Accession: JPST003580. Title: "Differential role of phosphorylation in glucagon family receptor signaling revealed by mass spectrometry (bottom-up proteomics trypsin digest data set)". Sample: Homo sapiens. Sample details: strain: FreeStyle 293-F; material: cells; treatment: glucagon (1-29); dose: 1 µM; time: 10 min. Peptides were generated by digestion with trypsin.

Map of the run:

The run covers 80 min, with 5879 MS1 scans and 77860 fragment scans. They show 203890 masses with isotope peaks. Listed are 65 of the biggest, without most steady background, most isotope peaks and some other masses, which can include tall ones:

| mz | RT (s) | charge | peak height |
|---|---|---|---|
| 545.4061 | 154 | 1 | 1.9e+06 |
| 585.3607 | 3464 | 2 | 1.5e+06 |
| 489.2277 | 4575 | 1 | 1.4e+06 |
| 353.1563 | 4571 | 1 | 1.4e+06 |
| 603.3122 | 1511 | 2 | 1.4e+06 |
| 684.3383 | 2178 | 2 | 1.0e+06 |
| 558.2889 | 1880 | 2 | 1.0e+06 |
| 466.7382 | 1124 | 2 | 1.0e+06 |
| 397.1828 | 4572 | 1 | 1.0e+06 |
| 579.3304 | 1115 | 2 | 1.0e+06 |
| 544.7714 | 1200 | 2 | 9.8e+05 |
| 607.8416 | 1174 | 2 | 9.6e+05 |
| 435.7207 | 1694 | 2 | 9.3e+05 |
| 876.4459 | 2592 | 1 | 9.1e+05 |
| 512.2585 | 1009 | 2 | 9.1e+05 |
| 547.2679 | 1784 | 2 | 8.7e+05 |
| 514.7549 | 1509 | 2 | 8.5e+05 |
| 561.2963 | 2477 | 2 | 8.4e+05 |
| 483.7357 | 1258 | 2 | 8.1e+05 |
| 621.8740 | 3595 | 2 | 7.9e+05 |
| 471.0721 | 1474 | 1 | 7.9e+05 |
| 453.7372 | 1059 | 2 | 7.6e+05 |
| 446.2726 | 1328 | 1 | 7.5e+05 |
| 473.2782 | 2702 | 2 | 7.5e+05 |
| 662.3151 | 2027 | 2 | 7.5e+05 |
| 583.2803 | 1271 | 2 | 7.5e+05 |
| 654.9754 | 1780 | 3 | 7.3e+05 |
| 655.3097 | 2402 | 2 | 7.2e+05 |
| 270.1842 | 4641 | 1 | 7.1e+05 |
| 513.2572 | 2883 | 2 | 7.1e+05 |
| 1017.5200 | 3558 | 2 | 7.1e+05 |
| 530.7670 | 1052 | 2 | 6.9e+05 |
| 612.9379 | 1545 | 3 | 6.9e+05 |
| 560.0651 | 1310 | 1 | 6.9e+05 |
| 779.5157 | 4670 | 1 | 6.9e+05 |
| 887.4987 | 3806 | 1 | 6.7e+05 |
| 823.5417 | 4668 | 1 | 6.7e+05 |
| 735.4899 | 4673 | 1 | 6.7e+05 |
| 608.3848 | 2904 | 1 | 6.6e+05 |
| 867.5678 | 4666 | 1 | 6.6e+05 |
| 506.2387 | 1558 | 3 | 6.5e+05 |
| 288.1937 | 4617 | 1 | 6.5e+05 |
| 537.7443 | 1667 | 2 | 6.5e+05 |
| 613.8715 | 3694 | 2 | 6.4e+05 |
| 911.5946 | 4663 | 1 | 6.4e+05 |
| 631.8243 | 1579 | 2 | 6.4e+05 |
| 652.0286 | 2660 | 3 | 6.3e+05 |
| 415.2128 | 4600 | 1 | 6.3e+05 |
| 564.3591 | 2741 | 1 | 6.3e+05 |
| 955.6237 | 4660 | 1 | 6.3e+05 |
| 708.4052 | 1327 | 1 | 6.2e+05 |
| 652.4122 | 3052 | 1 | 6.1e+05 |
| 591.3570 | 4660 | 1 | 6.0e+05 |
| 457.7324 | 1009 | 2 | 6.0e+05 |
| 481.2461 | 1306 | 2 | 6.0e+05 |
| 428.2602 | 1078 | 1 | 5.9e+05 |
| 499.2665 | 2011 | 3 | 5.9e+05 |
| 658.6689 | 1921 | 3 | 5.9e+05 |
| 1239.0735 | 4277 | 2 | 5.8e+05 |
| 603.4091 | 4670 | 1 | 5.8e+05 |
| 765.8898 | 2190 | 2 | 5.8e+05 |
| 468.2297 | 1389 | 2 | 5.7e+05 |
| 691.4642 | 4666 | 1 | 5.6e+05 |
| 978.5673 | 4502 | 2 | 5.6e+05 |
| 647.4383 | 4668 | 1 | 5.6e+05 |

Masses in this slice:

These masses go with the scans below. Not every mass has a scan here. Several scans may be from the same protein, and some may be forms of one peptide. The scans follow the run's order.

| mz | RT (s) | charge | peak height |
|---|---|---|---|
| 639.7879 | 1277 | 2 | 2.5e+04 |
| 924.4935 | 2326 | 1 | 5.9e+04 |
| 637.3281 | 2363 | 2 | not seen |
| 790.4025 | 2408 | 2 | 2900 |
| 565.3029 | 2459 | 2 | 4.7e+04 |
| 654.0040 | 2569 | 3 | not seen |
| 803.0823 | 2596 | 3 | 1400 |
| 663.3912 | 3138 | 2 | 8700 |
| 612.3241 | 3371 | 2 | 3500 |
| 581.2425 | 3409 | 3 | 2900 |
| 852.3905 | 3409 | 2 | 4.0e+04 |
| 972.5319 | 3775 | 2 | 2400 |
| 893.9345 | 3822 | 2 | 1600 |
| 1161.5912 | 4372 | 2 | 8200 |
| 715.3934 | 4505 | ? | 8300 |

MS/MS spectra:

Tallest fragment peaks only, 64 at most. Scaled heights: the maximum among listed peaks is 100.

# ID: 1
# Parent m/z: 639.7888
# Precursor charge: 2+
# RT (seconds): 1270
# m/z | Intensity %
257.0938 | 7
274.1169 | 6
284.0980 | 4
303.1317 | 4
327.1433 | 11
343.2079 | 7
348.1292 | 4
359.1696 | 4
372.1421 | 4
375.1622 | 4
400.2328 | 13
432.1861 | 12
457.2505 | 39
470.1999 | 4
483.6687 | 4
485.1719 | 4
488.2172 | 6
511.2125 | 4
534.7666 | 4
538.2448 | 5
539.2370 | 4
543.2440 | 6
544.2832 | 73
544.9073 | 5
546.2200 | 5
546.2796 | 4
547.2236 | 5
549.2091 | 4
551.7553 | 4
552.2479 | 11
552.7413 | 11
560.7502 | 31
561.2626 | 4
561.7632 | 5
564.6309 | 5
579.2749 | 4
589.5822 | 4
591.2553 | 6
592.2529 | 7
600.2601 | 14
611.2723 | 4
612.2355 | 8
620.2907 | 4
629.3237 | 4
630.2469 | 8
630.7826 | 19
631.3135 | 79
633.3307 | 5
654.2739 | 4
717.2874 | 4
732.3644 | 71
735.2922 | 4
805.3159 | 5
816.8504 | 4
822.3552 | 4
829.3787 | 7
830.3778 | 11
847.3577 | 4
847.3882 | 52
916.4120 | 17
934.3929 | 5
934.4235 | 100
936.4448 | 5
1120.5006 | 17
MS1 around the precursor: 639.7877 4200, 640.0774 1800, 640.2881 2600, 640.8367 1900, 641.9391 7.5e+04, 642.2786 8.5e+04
Leading candidate: GTWSDTSSGGPAR, probability 99%
Peaks accounted for: int. WS at 274.1169; b3-H2O+ at 327.1433; y3+ at 343.2079; int. TWS at 375.1622; y4+ at 400.2328; b4+ at 432.1861; y5+ at 457.2505; y6+ at 544.2832; y11++ at 560.7502; y12++ at 611.2723; b6-H2O+ at 630.2469; prec-H2O++ at 630.7826; y7+ at 631.3135; b7-H2O+ at 717.2874; y8+ at 732.3644; b7+ at 735.2922; y9-H2O+ at 829.3787; y9+ at 847.3882; y10-H2O+ at 916.4120; y10+ at 934.4235; y11+ at 1120.5006

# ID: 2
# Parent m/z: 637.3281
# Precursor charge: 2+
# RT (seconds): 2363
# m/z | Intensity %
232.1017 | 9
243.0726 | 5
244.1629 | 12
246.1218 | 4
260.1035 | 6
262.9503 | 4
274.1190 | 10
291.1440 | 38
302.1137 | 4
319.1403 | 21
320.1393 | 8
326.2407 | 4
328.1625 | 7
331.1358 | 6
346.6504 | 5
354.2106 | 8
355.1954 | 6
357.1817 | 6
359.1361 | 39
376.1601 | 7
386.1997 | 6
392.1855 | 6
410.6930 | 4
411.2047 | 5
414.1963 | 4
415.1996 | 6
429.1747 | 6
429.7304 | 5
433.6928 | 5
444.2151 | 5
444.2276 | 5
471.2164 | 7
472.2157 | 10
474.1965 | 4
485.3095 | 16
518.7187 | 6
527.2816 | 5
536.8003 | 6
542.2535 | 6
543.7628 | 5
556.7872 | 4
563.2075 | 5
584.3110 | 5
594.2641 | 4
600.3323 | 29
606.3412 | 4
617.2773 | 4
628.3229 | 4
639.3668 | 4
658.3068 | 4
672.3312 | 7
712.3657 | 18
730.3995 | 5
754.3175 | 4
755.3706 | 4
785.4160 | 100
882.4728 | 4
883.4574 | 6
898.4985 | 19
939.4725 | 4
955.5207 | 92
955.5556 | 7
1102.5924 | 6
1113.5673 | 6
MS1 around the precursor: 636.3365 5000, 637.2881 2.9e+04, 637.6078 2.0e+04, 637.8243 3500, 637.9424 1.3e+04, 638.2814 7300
Leading candidate: [Carbamidomethyl]-NFGIGQDIQPK, probability 60%
Peaks accounted for: y2+ at 244.1629; a2+ at 291.1440; b2-NH3+ at 302.1137; b2+ at 319.1403; y3-H2O+ at 354.2106; y3-NH3+ at 355.1954; b3-NH3+ at 359.1361; b3+ at 376.1601; int. IGQD at 414.1963; b4-NH3+ at 472.2157; y4+ at 485.3095; y5+ at 600.3323; prec-H2O++ at 628.3229; y7+ at 785.4160; y8+ at 898.4985; y9+ at 955.5207; y10+ at 1102.5924

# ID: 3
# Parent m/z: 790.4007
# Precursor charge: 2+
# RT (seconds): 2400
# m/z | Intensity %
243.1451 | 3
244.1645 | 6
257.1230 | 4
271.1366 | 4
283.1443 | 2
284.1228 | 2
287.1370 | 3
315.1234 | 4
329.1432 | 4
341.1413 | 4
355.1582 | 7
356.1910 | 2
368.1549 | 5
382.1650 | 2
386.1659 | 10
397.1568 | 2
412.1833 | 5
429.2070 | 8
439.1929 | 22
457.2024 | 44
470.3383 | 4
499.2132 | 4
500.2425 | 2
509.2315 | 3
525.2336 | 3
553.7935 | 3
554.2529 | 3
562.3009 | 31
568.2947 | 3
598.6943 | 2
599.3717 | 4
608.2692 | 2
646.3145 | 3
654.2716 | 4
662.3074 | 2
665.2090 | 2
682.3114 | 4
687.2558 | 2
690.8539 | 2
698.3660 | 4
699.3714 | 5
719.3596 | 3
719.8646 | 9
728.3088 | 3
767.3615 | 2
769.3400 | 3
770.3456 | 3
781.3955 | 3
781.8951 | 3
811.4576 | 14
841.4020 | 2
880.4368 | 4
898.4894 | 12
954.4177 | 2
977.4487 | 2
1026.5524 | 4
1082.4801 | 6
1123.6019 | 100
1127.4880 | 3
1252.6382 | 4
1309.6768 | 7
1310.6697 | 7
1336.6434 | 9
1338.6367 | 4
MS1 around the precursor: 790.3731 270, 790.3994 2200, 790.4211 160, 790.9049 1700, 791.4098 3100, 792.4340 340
Leading candidate: AAGAGEPQSPDELLPK, probability 99%
Peaks accounted for: a4+ at 243.1451; y2+ at 244.1645; int. AGAG at 257.1230; b4+ at 271.1366; int. GEP at 284.1228; int. EPQ at 355.1582; int. GEPQ at 412.1833; a6+ at 429.2070; b6-H2O+ at 439.1929; b6+ at 457.2024; y4+ at 470.3383; y10-NH3++ at 553.7935; b7+ at 554.2529; y10++ at 562.3009; int. PDELL at 568.2947; y5+ at 599.3717; int. PQSPDE at 654.2716; b8+ at 682.3114; y13++ at 690.8539; y14++ at 719.3596; b9+ at 769.3400; prec-H2O++ at 781.3955; prec-NH3++ at 781.8951; y7+ at 811.4576; y8+ at 898.4894; y9+ at 1026.5524; y10+ at 1123.6019; y11+ at 1252.6382; y12+ at 1309.6768; y12+ 13C at 1310.6697; b14+ at 1336.6434

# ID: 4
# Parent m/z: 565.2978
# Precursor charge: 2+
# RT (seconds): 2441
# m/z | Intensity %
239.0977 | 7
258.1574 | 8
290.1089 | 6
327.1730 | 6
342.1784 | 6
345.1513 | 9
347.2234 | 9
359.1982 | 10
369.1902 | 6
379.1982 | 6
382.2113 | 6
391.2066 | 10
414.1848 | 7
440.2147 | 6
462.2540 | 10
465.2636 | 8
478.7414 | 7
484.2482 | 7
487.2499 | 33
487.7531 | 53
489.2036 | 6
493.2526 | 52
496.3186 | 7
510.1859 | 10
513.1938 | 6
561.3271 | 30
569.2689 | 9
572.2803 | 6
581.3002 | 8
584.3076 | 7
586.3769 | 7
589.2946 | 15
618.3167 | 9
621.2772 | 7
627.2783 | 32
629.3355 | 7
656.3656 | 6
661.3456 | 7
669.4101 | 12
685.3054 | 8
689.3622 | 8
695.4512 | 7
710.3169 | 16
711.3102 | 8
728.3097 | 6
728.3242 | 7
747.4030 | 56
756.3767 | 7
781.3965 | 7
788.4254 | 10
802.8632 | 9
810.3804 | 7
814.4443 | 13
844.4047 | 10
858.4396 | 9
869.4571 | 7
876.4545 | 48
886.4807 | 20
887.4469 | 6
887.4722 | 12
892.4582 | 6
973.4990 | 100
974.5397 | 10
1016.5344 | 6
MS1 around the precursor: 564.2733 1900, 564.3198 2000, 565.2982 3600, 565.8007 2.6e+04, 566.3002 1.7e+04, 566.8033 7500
Leading candidate: unidentified

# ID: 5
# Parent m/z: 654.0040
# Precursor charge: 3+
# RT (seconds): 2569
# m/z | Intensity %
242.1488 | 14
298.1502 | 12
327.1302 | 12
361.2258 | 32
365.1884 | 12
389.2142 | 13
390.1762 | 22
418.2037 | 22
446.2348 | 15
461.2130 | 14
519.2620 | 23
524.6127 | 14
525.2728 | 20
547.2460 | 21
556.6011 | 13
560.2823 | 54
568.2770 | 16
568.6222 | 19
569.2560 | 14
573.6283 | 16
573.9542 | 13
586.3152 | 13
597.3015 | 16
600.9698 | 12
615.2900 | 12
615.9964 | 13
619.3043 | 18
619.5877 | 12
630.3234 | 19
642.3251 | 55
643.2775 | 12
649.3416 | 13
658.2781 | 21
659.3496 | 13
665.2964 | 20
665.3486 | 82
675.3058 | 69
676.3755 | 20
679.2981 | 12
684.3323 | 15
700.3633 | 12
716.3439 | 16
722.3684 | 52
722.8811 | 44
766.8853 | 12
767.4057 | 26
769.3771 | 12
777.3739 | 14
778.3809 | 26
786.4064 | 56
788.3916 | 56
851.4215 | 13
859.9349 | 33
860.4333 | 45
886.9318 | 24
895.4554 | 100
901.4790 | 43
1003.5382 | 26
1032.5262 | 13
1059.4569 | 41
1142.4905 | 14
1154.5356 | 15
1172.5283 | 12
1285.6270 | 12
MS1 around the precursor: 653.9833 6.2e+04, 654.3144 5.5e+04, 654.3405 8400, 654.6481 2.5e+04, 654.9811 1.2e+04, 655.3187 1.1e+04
Leading candidate: AVAFQNPQTHVIENLHAA, probability 99%
Peaks accounted for: b3+ at 242.1488; y3+ at 298.1502; a4+ at 361.2258; b4+ at 389.2142; int. FQN at 390.1762; int. AFQN at 461.2130; y5+ at 525.2728; y15+++ at 573.6283; b11++ at 597.3015; y17+++ at 630.3234; y12++ at 665.3486; int. PQTHVI at 676.3755; y13++ at 722.3684; b14-NH3++ at 766.8853; y7+ at 767.4057; y14++ at 786.4064; y15-NH3++ at 851.4215; y15++ at 859.9349; y15++ 13C at 860.4333; y16-NH3++ at 886.9318; y16++ at 895.4554; y9+ at 1003.5382

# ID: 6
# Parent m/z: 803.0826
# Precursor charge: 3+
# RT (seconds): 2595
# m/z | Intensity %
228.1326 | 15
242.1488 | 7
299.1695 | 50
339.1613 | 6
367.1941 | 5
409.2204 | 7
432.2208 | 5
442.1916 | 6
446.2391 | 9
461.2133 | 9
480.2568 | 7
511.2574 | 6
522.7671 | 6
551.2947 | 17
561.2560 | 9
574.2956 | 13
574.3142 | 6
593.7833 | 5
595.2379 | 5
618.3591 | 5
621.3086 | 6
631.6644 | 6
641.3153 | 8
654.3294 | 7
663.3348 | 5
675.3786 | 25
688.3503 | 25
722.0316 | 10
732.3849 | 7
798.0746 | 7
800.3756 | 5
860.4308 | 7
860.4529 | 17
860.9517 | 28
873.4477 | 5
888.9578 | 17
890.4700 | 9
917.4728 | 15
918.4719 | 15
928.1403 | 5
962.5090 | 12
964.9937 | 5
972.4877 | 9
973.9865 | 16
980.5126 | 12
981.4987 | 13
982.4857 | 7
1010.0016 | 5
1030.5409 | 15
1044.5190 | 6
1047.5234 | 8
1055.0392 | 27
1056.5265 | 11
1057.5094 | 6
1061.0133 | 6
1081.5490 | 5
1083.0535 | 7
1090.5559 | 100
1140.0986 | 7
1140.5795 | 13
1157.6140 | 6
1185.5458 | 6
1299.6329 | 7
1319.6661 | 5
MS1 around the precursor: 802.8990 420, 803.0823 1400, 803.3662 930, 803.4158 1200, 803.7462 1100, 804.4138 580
Leading candidate: [Carbamidomethyl]-AVAFQNPQTHVIENLHAAAYR, probability 85%
Peaks accounted for: b2+ at 228.1326; b3+ at 299.1695; y3+ at 409.2204; b4+ at 446.2391; int. AFQN at 461.2133; y4+ at 480.2568; y9++ at 522.7671; y5+ at 551.2947; b5+ at 574.2956; b6+ at 688.3503; b15++ at 860.4529; b15++ 13C at 860.9517; y16++ at 917.4728; y17-H2O++ at 972.4877; y17++ at 981.4987; y9+ at 1044.5190; y18++ at 1055.0392; y19-H2O++ at 1081.5490; y19++ at 1090.5559; y20++ at 1140.0986; y10-NH3+ at 1140.5795; y10+ at 1157.6140

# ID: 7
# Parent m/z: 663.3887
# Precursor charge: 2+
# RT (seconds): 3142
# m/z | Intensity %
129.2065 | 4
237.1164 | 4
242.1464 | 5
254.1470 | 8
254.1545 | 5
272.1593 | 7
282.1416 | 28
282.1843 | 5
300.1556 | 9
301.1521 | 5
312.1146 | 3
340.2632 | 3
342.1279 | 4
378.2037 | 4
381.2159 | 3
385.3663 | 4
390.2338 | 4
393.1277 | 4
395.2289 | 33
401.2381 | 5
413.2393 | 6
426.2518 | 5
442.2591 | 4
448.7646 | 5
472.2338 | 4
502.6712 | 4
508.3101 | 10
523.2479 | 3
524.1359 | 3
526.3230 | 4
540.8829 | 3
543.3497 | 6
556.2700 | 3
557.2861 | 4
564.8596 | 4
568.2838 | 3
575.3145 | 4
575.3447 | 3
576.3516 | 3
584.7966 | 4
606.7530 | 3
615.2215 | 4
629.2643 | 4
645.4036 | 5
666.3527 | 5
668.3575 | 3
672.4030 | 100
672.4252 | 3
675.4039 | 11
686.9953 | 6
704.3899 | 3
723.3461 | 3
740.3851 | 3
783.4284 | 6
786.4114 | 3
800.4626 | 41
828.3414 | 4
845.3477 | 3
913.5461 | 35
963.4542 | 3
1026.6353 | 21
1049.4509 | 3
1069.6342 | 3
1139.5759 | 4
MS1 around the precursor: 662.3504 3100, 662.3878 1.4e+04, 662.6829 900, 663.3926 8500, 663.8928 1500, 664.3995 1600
Leading candidate: [Carbamidomethyl]-ELLLQPVTISR, probability 25% / E[Carbamidomethyl]LLLQPVTISR, probability 25%
Peaks accounted for, assuming the first: a2+ at 272.1593; b2-H2O+ at 282.1416; b2+ at 300.1556; b3-H2O+ at 395.2289; int. VTIS at 401.2381; b3+ at 413.2393; y8-NH3++ at 448.7646; b4-H2O+ at 508.3101; b4+ at 526.3230; y6+ at 672.4030; y7-NH3+ at 783.4284; y7+ at 800.4626; y8+ at 913.5461; y9+ at 1026.6353

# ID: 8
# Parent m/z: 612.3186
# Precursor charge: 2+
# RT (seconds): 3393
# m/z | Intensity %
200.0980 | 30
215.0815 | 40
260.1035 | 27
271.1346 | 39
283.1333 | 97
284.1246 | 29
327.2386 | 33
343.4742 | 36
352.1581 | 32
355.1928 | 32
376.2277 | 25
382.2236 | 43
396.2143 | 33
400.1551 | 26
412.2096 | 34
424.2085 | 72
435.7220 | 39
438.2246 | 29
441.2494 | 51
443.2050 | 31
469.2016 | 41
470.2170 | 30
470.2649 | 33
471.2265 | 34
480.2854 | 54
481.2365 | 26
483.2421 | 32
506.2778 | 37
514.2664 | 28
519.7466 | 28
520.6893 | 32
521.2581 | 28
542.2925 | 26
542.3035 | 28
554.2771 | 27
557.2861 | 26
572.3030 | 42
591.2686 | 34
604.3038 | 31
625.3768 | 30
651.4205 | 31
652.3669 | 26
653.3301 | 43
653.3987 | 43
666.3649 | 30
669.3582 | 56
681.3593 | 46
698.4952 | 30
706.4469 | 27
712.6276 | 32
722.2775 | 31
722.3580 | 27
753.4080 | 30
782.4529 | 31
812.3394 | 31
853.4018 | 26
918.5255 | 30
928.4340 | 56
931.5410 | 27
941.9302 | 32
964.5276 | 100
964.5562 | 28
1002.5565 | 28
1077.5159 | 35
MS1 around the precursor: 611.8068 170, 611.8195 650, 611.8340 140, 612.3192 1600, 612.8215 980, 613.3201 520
Leading candidate: C[Carbamidomethyl]VEEILGYLK, probability 90%
Peaks accounted for: b2+ at 260.1035; y4+ at 480.2854; y6+ at 706.4469; y8+ at 964.5276; b9+ at 1077.5159

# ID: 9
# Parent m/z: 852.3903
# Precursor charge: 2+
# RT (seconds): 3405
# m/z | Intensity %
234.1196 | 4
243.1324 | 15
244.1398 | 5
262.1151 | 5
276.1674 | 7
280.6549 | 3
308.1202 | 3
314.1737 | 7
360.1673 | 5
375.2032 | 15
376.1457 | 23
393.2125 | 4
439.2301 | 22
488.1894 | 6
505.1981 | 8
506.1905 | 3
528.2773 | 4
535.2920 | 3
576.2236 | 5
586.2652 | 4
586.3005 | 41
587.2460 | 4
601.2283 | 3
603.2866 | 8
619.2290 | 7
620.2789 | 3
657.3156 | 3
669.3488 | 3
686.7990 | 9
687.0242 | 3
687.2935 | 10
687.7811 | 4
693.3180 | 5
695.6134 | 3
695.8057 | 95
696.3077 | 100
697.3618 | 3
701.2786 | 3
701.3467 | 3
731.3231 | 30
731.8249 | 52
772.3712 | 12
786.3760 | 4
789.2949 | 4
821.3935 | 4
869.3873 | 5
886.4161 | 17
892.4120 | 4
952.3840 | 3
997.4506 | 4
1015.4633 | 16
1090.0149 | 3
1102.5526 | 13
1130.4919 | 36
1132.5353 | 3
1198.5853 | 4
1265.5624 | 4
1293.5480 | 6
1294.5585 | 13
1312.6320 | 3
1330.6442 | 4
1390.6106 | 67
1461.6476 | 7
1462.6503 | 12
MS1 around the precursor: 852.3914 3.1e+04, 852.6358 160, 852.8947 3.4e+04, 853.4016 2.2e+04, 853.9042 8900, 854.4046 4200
Leading candidate: ELAPYDENWFYTR, probability 99%
Peaks accounted for: b2+ at 243.1324; y2+ at 276.1674; b3+ at 314.1737; b4-H2O+ at 393.2125; y3+ at 439.2301; y4+ at 586.3005; y10-H2O++ at 686.7990; y10-NH3++ at 687.2935; y10++ at 695.8057; y10++ 13C at 696.3077; y11++ at 731.3231; y11++ 13C at 731.8249; y5+ at 772.3712; y6-NH3+ at 869.3873; y6+ at 886.4161; y7-H2O+ at 997.4506; y7+ at 1015.4633; y8+ at 1130.4919; b10+ at 1265.5624; y9+ at 1293.5480; y10+ at 1390.6106; y11+ at 1461.6476; y11+ 13C at 1462.6503

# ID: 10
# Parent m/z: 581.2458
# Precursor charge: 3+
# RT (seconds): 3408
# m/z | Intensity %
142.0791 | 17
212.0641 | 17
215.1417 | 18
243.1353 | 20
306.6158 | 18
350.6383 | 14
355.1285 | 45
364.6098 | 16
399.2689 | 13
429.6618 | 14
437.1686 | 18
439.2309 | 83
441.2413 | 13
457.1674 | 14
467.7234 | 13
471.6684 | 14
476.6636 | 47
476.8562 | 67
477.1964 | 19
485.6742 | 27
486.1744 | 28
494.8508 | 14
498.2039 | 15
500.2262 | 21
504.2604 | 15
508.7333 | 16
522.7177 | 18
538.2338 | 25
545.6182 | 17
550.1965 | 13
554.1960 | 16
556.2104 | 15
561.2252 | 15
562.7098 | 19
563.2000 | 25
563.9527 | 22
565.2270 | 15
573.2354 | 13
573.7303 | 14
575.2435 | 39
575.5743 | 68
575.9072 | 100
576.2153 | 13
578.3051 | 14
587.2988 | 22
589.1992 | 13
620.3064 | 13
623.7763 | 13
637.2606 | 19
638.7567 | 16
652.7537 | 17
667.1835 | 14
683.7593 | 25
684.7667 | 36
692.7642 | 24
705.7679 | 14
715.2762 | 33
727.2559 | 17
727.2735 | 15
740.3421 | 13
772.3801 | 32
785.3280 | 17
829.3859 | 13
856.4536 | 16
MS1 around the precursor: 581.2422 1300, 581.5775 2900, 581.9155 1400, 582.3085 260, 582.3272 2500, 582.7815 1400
Leading candidate: no peptide assigned

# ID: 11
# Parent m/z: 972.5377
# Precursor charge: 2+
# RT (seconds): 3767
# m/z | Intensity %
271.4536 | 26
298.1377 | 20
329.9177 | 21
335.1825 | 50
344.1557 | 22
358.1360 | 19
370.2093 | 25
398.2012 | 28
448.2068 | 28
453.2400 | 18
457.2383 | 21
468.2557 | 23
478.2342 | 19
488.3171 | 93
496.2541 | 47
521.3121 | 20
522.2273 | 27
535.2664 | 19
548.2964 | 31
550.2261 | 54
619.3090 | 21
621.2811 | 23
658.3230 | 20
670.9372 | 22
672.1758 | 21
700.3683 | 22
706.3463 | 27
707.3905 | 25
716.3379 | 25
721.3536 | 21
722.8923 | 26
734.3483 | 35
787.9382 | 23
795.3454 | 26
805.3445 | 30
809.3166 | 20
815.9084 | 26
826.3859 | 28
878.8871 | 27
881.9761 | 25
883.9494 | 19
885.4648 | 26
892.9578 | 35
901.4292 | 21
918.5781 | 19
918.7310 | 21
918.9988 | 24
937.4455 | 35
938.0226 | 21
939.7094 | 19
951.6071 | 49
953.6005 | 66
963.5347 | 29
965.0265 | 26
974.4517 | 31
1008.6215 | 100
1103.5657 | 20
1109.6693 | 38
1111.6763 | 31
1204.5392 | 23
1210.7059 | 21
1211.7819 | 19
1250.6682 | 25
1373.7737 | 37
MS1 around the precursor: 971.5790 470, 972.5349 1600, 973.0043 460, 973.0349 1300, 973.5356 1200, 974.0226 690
Leading candidate: ALGGASGGYTTGPGPLVSLLR, probability 90%
Peaks accounted for: b5+ at 370.2093; b6+ at 457.2383; y4+ at 488.3171; b7-H2O+ at 496.2541; y14-NH3++ at 707.3905; b9-H2O+ at 716.3379; b9+ at 734.3483; y16++ at 787.9382; y9+ at 951.6071; prec-H2O++ at 963.5347; y10+ at 1008.6215; y11+ at 1109.6693; y12+ at 1210.7059; y13+ at 1373.7737

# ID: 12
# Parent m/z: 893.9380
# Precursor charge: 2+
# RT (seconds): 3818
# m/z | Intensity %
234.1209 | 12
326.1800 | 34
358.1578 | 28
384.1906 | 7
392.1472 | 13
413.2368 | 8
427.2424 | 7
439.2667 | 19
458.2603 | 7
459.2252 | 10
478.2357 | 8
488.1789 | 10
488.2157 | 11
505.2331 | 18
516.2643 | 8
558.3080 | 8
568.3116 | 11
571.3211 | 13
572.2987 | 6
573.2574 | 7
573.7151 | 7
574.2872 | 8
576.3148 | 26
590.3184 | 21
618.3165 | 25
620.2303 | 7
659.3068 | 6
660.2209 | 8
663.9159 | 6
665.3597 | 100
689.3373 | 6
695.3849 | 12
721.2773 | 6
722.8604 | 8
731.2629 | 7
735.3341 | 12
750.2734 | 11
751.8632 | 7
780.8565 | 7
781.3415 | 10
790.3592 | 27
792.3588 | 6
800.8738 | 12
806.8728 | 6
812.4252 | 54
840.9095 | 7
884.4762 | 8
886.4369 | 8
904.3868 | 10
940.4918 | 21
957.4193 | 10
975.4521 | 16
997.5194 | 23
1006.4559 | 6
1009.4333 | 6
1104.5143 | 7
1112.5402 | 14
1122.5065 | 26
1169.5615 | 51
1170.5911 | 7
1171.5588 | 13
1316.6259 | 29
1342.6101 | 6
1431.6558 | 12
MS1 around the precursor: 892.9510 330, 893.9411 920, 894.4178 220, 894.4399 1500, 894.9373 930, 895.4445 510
Leading candidate: LLEDFGDGGAFPEIHVA, probability 99%
Peaks accounted for: y3+ at 326.1800; int. EDF at 392.1472; y4+ at 439.2667; int. LEDF at 505.2331; y5+ at 568.3116; int. PEIHV at 576.3148; a5+ at 590.3184; b5+ at 618.3165; y6+ at 665.3597; y15++ at 780.8565; b7+ at 790.3592; y7+ at 812.4252; b9+ at 904.3868; y9+ at 940.4918; b10-H2O+ at 957.4193; b10+ at 975.4521; y10+ at 997.5194; b11-H2O+ at 1104.5143; y11+ at 1112.5402; b11+ at 1122.5065; y12+ at 1169.5615; y13+ at 1316.6259; y14+ at 1431.6558

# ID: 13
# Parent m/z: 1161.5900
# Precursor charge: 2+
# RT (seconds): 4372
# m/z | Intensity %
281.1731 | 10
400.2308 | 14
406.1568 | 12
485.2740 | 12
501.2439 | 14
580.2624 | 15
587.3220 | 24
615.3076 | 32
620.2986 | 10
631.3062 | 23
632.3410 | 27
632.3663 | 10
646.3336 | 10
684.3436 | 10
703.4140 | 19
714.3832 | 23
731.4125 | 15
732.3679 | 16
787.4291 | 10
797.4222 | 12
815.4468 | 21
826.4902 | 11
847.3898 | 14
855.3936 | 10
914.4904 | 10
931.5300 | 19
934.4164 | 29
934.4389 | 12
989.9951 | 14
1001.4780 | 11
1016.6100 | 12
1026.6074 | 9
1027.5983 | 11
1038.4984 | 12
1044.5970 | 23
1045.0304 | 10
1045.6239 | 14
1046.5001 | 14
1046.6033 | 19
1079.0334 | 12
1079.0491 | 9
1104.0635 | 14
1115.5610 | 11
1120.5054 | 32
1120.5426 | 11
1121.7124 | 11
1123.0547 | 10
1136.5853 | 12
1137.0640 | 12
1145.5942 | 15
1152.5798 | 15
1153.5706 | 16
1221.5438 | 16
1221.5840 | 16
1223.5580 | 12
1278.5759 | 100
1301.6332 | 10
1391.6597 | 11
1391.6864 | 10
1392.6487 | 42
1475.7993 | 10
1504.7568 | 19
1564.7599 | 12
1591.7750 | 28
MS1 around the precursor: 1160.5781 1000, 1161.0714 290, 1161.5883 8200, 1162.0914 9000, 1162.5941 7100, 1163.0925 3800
Compared with scan 1, the neutral mass is about 1043.60 Da heavier. The peaks in common include scan 1's y4+, y7+, y8+, y9+, y10+ and y11+. Moved by the same mass: that scan's b4+ to 1475.7993 (b14+ here).
Leading candidate: FSGNLLVSLLGTWSDTSSGGPAR, probability 99%
Peaks accounted for: y4+ at 400.2308; b5-H2O+ at 501.2439; b6-NH3+ at 615.3076; y7+ at 631.3062; b6+ at 632.3410; a7+ at 703.4140; b7-NH3+ at 714.3832; b7+ at 731.4125; y8+ at 732.3679; y9+ at 847.3898; b9-NH3+ at 914.4904; b9+ at 931.5300; y10+ at 934.4164; a10+ at 1016.6100; b10-H2O+ at 1026.6074; b10-NH3+ at 1027.5983; b10+ at 1044.5970; y22-H2O++ at 1079.0491; y11+ at 1120.5054; prec-H2O++ at 1152.5798; y12+ at 1221.5438; y13+ at 1278.5759; y14+ at 1391.6597; b14+ at 1475.7993; y15+ at 1504.7568; y16+ at 1591.7750

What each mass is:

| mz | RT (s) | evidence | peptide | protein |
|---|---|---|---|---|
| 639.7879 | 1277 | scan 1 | GTWSDTSSGGPAR | SEC61A1 |
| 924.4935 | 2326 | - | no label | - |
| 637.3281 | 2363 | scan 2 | [Carbamidomethyl]-NFGIGQDIQPK (uncertain) | RPL7A, if the peptide is right |
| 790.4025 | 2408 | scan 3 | AAGAGEPQSPDELLPK | TOMM22 |
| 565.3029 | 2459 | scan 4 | no label | - |
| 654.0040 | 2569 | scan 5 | AVAFQNPQTHVIENLHAA | UQCRC2 |
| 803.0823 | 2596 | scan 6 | [Carbamidomethyl]-AVAFQNPQTHVIENLHAAAYR | UQCRC2 |
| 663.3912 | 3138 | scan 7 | [Carbamidomethyl]-ELLLQPVTISR (only a guess) | ARPC4, if the peptide is right |
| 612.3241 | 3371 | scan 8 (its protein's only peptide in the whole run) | C[Carbamidomethyl]VEEILGYLK | HTT (rests on one peptide) |
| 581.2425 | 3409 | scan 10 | no label | - |
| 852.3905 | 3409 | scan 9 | ELAPYDENWFYTR | RPS19 |
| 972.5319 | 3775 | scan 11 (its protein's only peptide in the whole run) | ALGGASGGYTTGPGPLVSLLR | GCAT (rests on one peptide) |
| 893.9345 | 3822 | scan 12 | LLEDFGDGGAFPEIHVA | SNW1 |
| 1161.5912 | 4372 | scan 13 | FSGNLLVSLLGTWSDTSSGGPAR | SEC61A1 |
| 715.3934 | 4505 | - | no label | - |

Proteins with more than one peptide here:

- Scans 1 and 13: 2 peptides of Protein transport protein Sec61 subunit alpha isoform 1 (SEC61A1, P61619). These scans cover residues 312-334 of its 476 residues.
- Scans 5 and 6: 2 peptides of Cytochrome b-c1 complex subunit 2, mitochondrial (UQCRC2, P22695). These scans cover residues 163-183 of its 453 residues.